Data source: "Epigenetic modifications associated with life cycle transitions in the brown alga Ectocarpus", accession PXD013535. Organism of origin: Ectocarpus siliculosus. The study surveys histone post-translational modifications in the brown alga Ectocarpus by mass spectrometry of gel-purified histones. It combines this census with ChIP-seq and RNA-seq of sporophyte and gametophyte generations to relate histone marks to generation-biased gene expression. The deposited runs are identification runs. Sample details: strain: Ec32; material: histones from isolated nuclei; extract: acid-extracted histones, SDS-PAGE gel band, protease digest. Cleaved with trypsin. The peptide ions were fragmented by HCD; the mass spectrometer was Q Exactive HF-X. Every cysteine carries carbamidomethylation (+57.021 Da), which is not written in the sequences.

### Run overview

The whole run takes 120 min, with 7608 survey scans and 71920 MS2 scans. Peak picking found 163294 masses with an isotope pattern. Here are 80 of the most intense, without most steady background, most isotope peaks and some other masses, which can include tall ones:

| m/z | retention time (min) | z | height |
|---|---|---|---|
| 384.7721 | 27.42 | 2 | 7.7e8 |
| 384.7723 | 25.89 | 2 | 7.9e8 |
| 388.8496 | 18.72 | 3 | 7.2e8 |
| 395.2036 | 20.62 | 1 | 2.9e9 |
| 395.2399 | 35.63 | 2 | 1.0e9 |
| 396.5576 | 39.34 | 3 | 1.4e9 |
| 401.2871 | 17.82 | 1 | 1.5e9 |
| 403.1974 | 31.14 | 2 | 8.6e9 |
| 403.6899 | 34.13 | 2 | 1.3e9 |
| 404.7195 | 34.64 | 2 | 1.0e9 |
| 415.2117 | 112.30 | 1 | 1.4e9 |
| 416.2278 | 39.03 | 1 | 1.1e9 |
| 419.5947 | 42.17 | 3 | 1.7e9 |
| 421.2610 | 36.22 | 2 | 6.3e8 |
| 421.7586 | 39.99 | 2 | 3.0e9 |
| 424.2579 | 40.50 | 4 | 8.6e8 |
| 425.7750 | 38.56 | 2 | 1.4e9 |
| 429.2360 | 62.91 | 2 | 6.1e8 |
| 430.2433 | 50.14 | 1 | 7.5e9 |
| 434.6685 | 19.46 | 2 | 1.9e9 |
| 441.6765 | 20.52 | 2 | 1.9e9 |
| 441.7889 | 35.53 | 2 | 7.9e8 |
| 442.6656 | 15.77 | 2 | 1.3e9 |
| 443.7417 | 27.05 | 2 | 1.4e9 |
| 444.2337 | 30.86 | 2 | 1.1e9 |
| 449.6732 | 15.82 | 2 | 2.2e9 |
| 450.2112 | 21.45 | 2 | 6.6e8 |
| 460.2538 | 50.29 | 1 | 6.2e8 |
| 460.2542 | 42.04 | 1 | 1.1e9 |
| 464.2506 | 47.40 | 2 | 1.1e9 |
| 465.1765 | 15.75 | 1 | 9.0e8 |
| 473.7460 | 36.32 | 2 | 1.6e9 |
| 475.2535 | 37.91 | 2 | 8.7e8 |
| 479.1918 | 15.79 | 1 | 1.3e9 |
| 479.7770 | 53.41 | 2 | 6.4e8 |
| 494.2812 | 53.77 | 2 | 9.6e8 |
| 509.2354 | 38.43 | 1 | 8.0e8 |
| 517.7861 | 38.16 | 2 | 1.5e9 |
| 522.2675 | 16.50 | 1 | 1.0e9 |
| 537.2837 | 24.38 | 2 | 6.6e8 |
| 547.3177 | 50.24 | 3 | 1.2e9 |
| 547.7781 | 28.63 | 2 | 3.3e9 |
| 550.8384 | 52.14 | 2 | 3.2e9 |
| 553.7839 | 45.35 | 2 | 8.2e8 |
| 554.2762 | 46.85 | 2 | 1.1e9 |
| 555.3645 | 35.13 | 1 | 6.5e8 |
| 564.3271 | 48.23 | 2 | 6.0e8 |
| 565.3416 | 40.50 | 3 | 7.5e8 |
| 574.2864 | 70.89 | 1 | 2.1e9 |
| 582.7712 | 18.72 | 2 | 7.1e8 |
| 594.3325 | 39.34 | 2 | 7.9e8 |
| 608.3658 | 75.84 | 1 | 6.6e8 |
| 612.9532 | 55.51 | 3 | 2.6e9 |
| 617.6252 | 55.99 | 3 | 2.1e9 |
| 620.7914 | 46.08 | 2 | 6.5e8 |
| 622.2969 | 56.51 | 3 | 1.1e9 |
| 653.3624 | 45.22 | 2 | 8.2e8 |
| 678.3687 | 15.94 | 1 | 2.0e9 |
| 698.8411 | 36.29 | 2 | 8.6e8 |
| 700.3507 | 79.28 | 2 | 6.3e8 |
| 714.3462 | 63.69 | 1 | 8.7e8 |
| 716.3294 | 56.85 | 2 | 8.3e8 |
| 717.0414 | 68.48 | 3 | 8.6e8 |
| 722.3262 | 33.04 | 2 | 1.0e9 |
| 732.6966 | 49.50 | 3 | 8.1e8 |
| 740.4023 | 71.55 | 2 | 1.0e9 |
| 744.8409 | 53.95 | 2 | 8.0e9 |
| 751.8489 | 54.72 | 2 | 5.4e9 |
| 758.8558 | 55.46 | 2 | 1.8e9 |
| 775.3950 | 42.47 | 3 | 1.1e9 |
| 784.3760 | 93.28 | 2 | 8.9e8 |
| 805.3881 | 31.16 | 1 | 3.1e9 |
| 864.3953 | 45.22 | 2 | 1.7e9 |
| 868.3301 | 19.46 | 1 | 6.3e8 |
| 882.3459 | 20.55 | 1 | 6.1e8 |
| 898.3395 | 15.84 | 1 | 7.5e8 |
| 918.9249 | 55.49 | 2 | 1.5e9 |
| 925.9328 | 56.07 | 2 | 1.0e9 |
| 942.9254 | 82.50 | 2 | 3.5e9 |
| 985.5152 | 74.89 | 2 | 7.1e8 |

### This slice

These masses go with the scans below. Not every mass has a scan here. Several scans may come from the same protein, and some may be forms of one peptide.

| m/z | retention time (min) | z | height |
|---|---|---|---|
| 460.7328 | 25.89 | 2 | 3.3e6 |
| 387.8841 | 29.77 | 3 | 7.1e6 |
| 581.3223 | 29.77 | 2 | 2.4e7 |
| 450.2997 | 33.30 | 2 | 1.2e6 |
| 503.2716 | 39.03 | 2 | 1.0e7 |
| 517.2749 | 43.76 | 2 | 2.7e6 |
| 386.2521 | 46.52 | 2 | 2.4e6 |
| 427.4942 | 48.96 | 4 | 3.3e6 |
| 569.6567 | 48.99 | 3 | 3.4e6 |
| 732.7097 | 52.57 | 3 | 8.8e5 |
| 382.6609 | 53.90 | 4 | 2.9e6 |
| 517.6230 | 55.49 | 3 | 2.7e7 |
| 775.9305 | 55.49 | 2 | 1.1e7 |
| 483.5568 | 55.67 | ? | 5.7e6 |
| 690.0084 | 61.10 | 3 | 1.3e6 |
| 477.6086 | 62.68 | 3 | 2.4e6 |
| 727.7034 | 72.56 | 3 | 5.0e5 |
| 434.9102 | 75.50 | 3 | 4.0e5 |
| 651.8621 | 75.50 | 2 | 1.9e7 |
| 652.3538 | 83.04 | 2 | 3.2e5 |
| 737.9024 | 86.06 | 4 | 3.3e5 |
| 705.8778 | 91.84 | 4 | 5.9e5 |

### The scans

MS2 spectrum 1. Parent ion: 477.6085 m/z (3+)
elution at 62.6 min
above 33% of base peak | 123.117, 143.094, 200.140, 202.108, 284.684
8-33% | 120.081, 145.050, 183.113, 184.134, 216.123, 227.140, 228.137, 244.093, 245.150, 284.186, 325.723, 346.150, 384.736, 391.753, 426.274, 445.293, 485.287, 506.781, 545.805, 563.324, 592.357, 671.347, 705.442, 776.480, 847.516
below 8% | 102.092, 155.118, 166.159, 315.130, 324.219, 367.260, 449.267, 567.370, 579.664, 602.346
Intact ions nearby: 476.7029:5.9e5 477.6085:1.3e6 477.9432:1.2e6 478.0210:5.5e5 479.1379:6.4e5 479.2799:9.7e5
Interpreted peaks:
445.293	y4
592.357	y5 +F
705.442	y6 +I
776.480	y7 +A
847.516	y8 +A
545.805	y10++ +NE
602.346	y11++ +L
228.137	b2 +NL
200.140	a2
315.130	internal NEA
120.081	F immonium
Rank 1: NLLNEAAIFAARK, probability 99%
Source protein: FtsH protease (FTSH, D8LBE1)

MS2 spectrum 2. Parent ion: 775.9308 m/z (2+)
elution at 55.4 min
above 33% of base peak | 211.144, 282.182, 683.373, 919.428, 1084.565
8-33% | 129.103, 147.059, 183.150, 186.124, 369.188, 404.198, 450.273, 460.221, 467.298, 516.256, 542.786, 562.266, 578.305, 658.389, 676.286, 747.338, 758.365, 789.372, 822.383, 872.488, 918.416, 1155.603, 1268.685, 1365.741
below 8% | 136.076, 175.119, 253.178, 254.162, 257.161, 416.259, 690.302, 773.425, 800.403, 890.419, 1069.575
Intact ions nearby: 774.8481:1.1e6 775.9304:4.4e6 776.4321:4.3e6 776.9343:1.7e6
Interpreted peaks:
175.119	y1 +R
416.259	y4 +GIA
658.389	y6 +IE
872.488	y8 +VD
1084.565	y10 +PD
542.786	y10++
1155.603	y11 +A
578.305	y11++
1268.685	y12 +L
1365.741	y13 +P
683.373	y13++
186.124	b2 +GK
467.298	b5 +PLA
450.273	b5-NH3
183.150	internal PL-CO
211.144	internal PL
282.182	internal PLA
Rank 1: GKPLAPDVDIEGIAR, probability 99%
Source protein: FtsH protease (FTSH, D8LBE1)

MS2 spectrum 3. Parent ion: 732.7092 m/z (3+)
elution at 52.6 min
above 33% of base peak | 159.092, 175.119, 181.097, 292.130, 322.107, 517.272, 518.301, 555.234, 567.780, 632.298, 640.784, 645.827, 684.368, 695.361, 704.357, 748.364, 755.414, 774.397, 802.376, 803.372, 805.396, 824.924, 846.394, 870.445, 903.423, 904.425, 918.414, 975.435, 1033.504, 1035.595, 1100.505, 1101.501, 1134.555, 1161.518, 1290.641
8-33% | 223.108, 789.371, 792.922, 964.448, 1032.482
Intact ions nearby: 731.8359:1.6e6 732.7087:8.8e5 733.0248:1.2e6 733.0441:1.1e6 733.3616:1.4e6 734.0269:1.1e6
Interpreted peaks:
175.119	y1 +R
517.272	y5
632.298	y6 +D
846.394	y8 +DV
975.435	y9 +E
1161.518	y10 +W
1035.595	b9
518.301	b9++
774.397	b13-NH3++
159.092	W immonium
Rank 1: KQRPVPSIEWEDVDGAVDR, probability 90%
Source protein: FtsH protease (FTSH, D8LBE1)
Probably co-isolated: YSQGNVSAVGVTYDGHTALTR/3 at m/z 732.69, with y7 755.414, y8 870.445, y9 1033.504, y10 1134.555, y12 1290.641

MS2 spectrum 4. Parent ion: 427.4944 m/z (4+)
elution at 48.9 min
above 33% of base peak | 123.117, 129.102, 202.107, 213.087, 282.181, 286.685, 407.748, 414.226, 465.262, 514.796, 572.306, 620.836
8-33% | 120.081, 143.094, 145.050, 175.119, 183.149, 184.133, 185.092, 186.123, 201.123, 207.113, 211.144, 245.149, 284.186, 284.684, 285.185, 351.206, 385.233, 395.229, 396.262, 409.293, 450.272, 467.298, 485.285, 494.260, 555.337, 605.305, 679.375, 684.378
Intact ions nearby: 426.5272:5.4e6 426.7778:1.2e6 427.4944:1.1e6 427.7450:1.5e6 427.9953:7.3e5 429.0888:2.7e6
Relative to scan 2, the neutral mass is about 156.10 Da heavier. Shared peaks include that scan's b2, b5 and y1. Shifted by that mass, divided by the ion's charge: that scan's y10++ to 620.836 (y11++ here).
Interpreted peaks:
175.119	y1 +R
286.685	y5++
351.206	y6++ +E
407.748	y7++ +I
465.262	y8++ +D
514.796	y9++ +V
572.306	y10++ +D
620.836	y11++ +P
414.226	y11+++
186.123	b2 +GK
396.262	b4 +PL
467.298	b5 +A
679.375	b7 +PD
385.233	y3-NH3
555.337	y5-NH3
684.378	y6-NH3
450.272	b5-NH3
183.149	internal PL-CO
185.092	internal PD-CO
211.144	internal PL
213.087	internal PD
282.181	internal PLA
494.260	internal PLAPD
Rank 1: GKPLAPDVDIEGIARR, probability 99%
Source protein: FtsH protease (FTSH, D8LBE1)

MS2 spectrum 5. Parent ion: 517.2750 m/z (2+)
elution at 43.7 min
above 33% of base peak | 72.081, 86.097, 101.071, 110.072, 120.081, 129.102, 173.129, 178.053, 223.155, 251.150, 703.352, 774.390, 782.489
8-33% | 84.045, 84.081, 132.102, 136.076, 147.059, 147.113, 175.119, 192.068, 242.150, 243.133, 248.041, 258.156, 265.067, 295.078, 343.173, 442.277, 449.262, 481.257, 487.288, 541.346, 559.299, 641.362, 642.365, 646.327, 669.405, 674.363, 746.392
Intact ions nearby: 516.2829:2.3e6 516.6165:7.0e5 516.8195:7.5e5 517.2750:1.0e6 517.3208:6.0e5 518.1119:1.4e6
Interpreted peaks:
132.102	y1 +L
258.156	b2 +RT
559.299	b5 +PGF
646.327	b6 +S
703.352	b7 +G
774.390	b8 +A
242.150	y2-H2O
243.133	y2-NH3
343.173	b7-H2O++
746.392	a8
84.045	Q-NH3 immonium
86.097	L/I immonium
101.071	Q immonium
120.081	F immonium
Rank 1: RTPGFSGAQL, probability 99%
Source protein: FtsH protease (FTSH, D8LBE1)

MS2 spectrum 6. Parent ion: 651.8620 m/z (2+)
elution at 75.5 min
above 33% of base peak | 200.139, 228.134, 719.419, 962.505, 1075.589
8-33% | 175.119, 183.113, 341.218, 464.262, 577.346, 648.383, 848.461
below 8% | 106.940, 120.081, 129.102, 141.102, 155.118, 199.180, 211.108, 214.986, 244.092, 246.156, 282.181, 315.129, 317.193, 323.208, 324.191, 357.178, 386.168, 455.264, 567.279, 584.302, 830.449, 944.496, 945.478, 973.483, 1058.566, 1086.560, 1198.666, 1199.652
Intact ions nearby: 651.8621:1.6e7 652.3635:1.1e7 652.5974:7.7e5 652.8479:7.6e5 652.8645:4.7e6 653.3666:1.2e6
Relative to scan 1, the neutral mass is about 128.09 Da lighter. Recurring here: scan 1's b2. Moved by the same mass: that scan's y4 to 317.193 (y3 here), y5 to 464.262 (y4 here), y6 to 577.346 (y5 here), y7 to 648.383 (y6 here), y8 to 719.419 (y7 here).
Interpreted peaks:
175.119	y1 +R
246.156	y2 +A
317.193	y3 +A
464.262	y4 +F
577.346	y5 +I
648.383	y6 +A
719.419	y7 +A
848.461	y8 +E
962.505	y9 +N
1075.589	y10 +L
228.134	b2 +NL
341.218	b3 +L
455.264	b4 +N
584.302	b5 +E
830.449	y8-H2O
944.496	y9-H2O
945.478	y9-NH3
1058.566	y10-NH3
211.108	b2-NH3
323.208	b3-H2O
324.191	b3-NH3
567.279	b5-NH3
200.139	a2
244.092	internal NE
315.129	internal NEA
357.178	internal LNE
386.168	internal NEAA
120.081	F immonium
Rank 1: NLLNEAAIFAAR, probability 99%
Source protein: FtsH protease (FTSH, D8LBE1)

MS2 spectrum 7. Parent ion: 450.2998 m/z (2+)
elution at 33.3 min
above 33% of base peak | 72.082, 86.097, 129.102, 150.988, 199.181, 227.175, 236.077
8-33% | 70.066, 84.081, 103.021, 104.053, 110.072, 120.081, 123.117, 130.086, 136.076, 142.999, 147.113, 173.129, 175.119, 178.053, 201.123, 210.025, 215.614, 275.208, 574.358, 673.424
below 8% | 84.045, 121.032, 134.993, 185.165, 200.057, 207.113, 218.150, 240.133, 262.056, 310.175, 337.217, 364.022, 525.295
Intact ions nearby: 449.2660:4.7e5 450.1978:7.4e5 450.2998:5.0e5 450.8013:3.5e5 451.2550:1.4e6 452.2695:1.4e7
Interpreted peaks:
147.113	y1 +K
275.208	y2 +K
574.358	y5 +GLE
673.424	y6 +V
337.217	y6++
227.175	b2 +LL
129.102	y1-H2O
130.086	y1-NH3
199.181	a2
72.082	V immonium
84.045	E-H2O immonium
84.081	K-NH3 immonium
86.097	L/I immonium
Rank 1: LLVGLEKK, probability 98%
Source protein: FtsH protease (FTSH, D8LBE1)

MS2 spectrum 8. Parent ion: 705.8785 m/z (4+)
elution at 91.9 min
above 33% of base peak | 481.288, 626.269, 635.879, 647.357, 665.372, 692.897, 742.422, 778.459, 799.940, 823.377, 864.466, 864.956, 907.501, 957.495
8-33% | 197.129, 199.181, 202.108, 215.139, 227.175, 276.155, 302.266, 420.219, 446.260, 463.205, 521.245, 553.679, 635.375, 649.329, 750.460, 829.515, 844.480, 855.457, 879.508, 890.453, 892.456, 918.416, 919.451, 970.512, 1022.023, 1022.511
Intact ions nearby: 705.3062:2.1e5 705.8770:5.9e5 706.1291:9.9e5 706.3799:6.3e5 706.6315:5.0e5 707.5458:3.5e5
Interpreted peaks:
276.155	y2 +EK
446.260	y4 +GL
635.375	y12++
692.897	y13++ +D
742.422	y14++ +V
799.940	y15++ +D
864.466	y16++ +E
957.495	y17++ +W
1022.023	y18++ +E
481.288	b4
665.372	b6 +PS
778.459	b7 +I
907.501	b8 +E
855.457	y16-H2O++
647.357	b6-H2O
750.460	a7
879.508	a8
197.129	internal PV
199.181	internal LL-CO
227.175	internal LL
635.879	y12++ iso1
Rank 1: QRPVPSIEWEDVDGAVDRLLVGLEK, probability 90%
Source protein: FtsH protease (FTSH, D8LBE1)

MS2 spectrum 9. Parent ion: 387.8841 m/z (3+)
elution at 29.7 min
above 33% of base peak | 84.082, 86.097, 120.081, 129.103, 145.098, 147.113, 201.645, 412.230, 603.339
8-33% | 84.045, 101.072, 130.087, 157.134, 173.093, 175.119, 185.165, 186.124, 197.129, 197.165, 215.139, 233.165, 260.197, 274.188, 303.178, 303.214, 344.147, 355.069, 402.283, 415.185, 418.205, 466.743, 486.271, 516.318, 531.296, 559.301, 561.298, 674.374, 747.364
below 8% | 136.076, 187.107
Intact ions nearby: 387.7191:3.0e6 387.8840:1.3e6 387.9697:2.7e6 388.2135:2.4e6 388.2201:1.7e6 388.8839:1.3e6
Interpreted peaks:
147.113	y1 +K
260.197	y2 +L
516.318	y5 +GAQ
412.230	b4
559.301	b5 +F
129.103	y1-H2O
130.087	y1-NH3
84.045	Q-NH3 immonium
84.082	K-NH3 immonium
86.097	L/I immonium
101.072	Q immonium
120.081	F immonium
Rank 1: RTPGFSGAQLK, probability 99%
Source protein: FtsH protease (FTSH, D8LBE1)

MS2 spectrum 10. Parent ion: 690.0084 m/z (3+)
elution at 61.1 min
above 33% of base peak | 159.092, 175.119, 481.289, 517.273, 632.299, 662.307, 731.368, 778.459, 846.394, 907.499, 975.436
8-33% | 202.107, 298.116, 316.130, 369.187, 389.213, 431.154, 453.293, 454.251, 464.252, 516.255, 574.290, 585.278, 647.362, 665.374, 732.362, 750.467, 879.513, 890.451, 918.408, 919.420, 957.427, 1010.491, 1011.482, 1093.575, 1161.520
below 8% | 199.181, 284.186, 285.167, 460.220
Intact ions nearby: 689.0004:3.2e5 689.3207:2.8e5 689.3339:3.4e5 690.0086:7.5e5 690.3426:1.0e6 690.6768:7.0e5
Compared with scan 3, the neutral mass is about 128.10 Da lighter. Recurring here: scan 3's y1, y5, y6, y8, y9 and y10. Shifted by that mass, divided by the ion's charge: that scan's b9 to 907.499 (b8 here), b9++ to 454.251 (b8++ here).
Interpreted peaks:
175.119	y1 +R
389.213	y3 +VD
517.273	y5 +GA
632.299	y6 +D
731.368	y7 +V
846.394	y8 +D
975.436	y9 +E
1161.520	y10 +W
285.167	b2 +QR
481.289	b4 +PV
665.374	b6 +PS
778.459	b7 +I
907.499	b8 +E
454.251	b8++
1093.575	b9 +W
957.427	y9-H2O
647.362	b6-H2O
453.293	a4
750.467	a7
316.130	internal EW
431.154	internal WED
159.092	W immonium
Rank 1: QRPVPSIEWEDVDGAVDR, probability 99%
Source protein: FtsH protease (FTSH, D8LBE1)

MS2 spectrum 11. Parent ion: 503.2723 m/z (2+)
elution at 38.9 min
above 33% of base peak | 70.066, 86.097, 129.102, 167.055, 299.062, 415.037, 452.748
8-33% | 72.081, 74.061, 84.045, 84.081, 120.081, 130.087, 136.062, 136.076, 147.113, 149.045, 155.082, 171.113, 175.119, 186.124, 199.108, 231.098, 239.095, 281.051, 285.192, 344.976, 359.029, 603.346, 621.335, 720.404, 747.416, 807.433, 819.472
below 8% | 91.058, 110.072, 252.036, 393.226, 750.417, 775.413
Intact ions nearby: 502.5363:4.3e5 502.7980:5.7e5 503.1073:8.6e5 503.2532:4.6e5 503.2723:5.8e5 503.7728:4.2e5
Interpreted peaks:
147.113	y1 +K
603.346	y6
750.417	y7 +F
807.433	y8 +G
452.748	y9++ +P
199.108	b2 +TP
129.102	y1-H2O
130.087	y1-NH3
74.061	a1
171.113	a2
70.066	P immonium
84.045	Q-NH3 immonium
84.081	K-NH3 immonium
86.097	L/I immonium
120.081	F immonium
Rank 1: TPGFSGAQLK, probability 99%
Source protein: FtsH protease (FTSH, D8LBE1)
Probably co-isolated: GKVVIDAFR/2 at m/z 502.80, with y1 175.119, b2 186.124, b3 285.192, y3 393.226, y5 621.335, y6 720.404, y7 819.472

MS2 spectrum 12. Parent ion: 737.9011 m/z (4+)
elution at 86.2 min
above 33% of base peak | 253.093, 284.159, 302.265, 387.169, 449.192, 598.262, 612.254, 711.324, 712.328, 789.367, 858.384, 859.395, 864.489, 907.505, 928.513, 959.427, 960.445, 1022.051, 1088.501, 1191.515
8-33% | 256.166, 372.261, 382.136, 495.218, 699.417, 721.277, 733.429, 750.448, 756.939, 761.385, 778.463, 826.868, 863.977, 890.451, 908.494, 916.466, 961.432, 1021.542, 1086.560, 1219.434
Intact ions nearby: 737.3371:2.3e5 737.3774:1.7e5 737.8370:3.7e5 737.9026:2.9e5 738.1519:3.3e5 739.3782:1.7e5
Against scan 8, this peptide measures about 128.09 Da heavier. Shared peaks include scan 8's b7 and b8. Shifted by that mass, divided by the ion's charge: scan 8's y12++ to 699.417 (y13++ here), y13++ to 756.939 (y14++ here), y15++ to 863.977 (y16++ here), y16++ to 928.513 (y17++ here), y17++ to 1021.542 (y18++ here).
Interpreted peaks:
699.417	y13++
756.939	y14++ +D
863.977	y16++ +DV
928.513	y17++ +E
1021.542	y18++ +W
778.463	b7
907.505	b8 +E
1022.051	y18++ iso1
Rank 1: QRPVPSIEWEDVDGAVDRLLVGLEKK, probability 60%
Source protein: FtsH protease (FTSH, D8LBE1), if the peptide is right

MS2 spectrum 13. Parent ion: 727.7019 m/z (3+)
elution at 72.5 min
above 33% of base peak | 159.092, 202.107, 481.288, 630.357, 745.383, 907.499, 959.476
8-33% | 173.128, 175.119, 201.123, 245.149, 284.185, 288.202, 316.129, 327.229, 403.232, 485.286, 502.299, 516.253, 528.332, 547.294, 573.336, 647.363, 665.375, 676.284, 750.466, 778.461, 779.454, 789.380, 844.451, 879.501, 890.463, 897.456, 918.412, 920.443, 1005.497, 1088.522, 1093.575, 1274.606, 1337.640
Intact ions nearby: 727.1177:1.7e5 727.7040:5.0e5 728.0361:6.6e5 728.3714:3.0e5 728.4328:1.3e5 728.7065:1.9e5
Against scan 10, the neutral mass is about 113.08 Da heavier. The peaks in common include that scan's b4, b6, b7, b8 and b9. Moved by the same mass: scan 10's y1 to 288.202 (y2 here), y3 to 502.299 (y4 here), y5 to 630.357 (y6 here), y6 to 745.383 (y7 here), y7 to 844.451 (y8 here).
Interpreted peaks:
288.202	y2 +RL
403.232	y3 +D
502.299	y4 +V
573.336	y5 +A
630.357	y6 +G
745.383	y7 +D
844.451	y8 +V
959.476	y9 +D
1088.522	y10 +E
1274.606	y11 +W
481.288	b4
665.375	b6 +PS
778.461	b7 +I
907.499	b8 +E
1093.575	b9 +W
547.294	b9++
1337.640	b11 +ED
647.363	b6-H2O
890.463	b8-NH3
750.466	a7
879.501	a8
173.128	internal SI-CO
201.123	internal SI
316.129	internal EW
159.092	W immonium
Rank 1: QRPVPSIEWEDVDGAVDRL, probability 99%
Source protein: FtsH protease (FTSH, D8LBE1)

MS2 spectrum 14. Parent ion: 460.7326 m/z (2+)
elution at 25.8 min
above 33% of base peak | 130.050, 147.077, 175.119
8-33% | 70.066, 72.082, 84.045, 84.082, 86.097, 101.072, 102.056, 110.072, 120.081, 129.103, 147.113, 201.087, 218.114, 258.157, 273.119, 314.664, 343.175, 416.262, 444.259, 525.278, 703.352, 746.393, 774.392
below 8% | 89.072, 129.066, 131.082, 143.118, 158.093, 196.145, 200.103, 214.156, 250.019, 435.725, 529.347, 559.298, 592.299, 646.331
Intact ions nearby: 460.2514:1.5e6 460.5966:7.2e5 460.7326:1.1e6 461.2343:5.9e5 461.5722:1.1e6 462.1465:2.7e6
Compared with scan 5, this peptide measures about 113.08 Da lighter. Recurring here: scan 5's b2, b5, b6, b7 and b8.
Interpreted peaks:
147.077	y1 +Q
218.114	y2 +A
258.157	b2 +RT
559.298	b5 +PGF
646.331	b6 +S
703.352	b7 +G
774.392	b8 +A
129.066	y1-H2O
130.050	y1-NH3
200.103	y2-H2O
201.087	y2-NH3
314.664	b6-H2O++
343.175	b7-H2O++
746.393	a8
70.066	P immonium
84.045	Q-NH3 immonium
101.072	Q immonium
120.081	F immonium
Rank 1: RTPGFSGAQ, probability 99%
Source protein: FtsH protease (FTSH, D8LBE1)

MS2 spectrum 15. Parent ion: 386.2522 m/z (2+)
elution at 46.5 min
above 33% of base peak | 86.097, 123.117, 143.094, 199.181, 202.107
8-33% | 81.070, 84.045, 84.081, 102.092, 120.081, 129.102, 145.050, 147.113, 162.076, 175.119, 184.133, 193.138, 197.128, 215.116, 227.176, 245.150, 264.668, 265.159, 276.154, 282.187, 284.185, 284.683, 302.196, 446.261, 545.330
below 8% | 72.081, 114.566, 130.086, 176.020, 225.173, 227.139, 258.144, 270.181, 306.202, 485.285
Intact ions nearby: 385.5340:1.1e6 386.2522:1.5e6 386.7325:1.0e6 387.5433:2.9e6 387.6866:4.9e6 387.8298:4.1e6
Against scan 7, this peptide measures about 128.10 Da lighter. Shared peaks include scan 7's b2 and y1. Shifted by that mass: scan 7's y5 to 446.261 (y4 here), y6 to 545.330 (y5 here).
Interpreted peaks:
147.113	y1 +K
276.154	y2 +E
446.261	y4 +GL
545.330	y5 +V
227.176	b2 +LL
129.102	y1-H2O
130.086	y1-NH3
258.144	y2-H2O
199.181	a2
270.181	internal LVG
72.081	V immonium
84.045	E-H2O immonium
84.081	K-NH3 immonium
86.097	L/I immonium
Rank 1: LLVGLEK, probability 70%
Source protein: FtsH protease (FTSH, D8LBE1), if the peptide is right

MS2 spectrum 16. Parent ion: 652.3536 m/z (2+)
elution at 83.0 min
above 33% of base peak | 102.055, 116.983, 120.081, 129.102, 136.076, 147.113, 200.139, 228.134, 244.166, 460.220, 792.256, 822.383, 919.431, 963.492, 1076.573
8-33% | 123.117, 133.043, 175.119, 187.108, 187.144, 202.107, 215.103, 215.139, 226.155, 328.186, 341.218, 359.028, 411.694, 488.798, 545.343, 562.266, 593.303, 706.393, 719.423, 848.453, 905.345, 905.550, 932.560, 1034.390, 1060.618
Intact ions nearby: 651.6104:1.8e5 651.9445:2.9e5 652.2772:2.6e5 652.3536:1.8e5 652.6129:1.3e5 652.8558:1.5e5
Relative to scan 6, this peptide measures about 0.98 Da heavier. Recurring here: that scan's b2, b3, y1 and y7. Shifted by that mass: scan 6's y9 to 963.492, y10 to 1076.573.
Interpreted peaks:
175.119	y1 +R
719.423	y7
963.492	y9 +N(deam)E
1076.573	y10 +L
228.134	b2 +NL
341.218	b3 +L
200.139	a2
102.055	E immonium
120.081	F immonium
Rank 1: NLLN(deam)EAAIFAAR, probability 80%
Source protein: FtsH protease (FTSH, D8LBE1), if the peptide is right

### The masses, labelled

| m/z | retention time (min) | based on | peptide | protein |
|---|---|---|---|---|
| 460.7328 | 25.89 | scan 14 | RTPGFSGAQ | FTSH |
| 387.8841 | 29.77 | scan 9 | RTPGFSGAQLK | FTSH |
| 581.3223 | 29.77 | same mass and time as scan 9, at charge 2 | RTPGFSGAQLK | FTSH |
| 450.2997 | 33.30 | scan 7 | LLVGLEKK | FTSH |
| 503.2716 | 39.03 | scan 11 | TPGFSGAQLK | FTSH |
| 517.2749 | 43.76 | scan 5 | RTPGFSGAQL | FTSH |
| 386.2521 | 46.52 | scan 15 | LLVGLEK (uncertain) | FTSH, if the peptide is right |
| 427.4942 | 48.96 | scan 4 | GKPLAPDVDIEGIARR | FTSH |
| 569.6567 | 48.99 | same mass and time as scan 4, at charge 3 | GKPLAPDVDIEGIARR | FTSH |
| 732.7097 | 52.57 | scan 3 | KQRPVPSIEWEDVDGAVDR | FTSH |
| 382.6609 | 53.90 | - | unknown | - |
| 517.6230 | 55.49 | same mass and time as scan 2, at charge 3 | GKPLAPDVDIEGIAR | FTSH |
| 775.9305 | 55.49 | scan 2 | GKPLAPDVDIEGIAR | FTSH |
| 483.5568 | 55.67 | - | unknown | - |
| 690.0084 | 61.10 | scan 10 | QRPVPSIEWEDVDGAVDR | FTSH |
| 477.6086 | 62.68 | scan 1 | NLLNEAAIFAARK | FTSH |
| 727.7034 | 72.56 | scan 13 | QRPVPSIEWEDVDGAVDRL | FTSH |
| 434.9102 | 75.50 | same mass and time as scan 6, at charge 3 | NLLNEAAIFAAR | FTSH |
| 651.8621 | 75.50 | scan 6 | NLLNEAAIFAAR | FTSH |
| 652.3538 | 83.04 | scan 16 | NLLN(deam)EAAIFAAR (uncertain) | FTSH, if the peptide is right |
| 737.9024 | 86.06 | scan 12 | QRPVPSIEWEDVDGAVDRLLVGLEKK (uncertain) | FTSH, if the peptide is right |
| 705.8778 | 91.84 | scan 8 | QRPVPSIEWEDVDGAVDRLLVGLEK | FTSH |

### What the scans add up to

- Scans 1, 2, 3, 4, 5, 6, 7, 8, 9, 10, 11, 13 and 14: 13 peptides of FtsH protease (FTSH, D8LBE1). These scans cover residues 451-515 of its 738 residues. Scans 12, 15 and 16 may belong here too.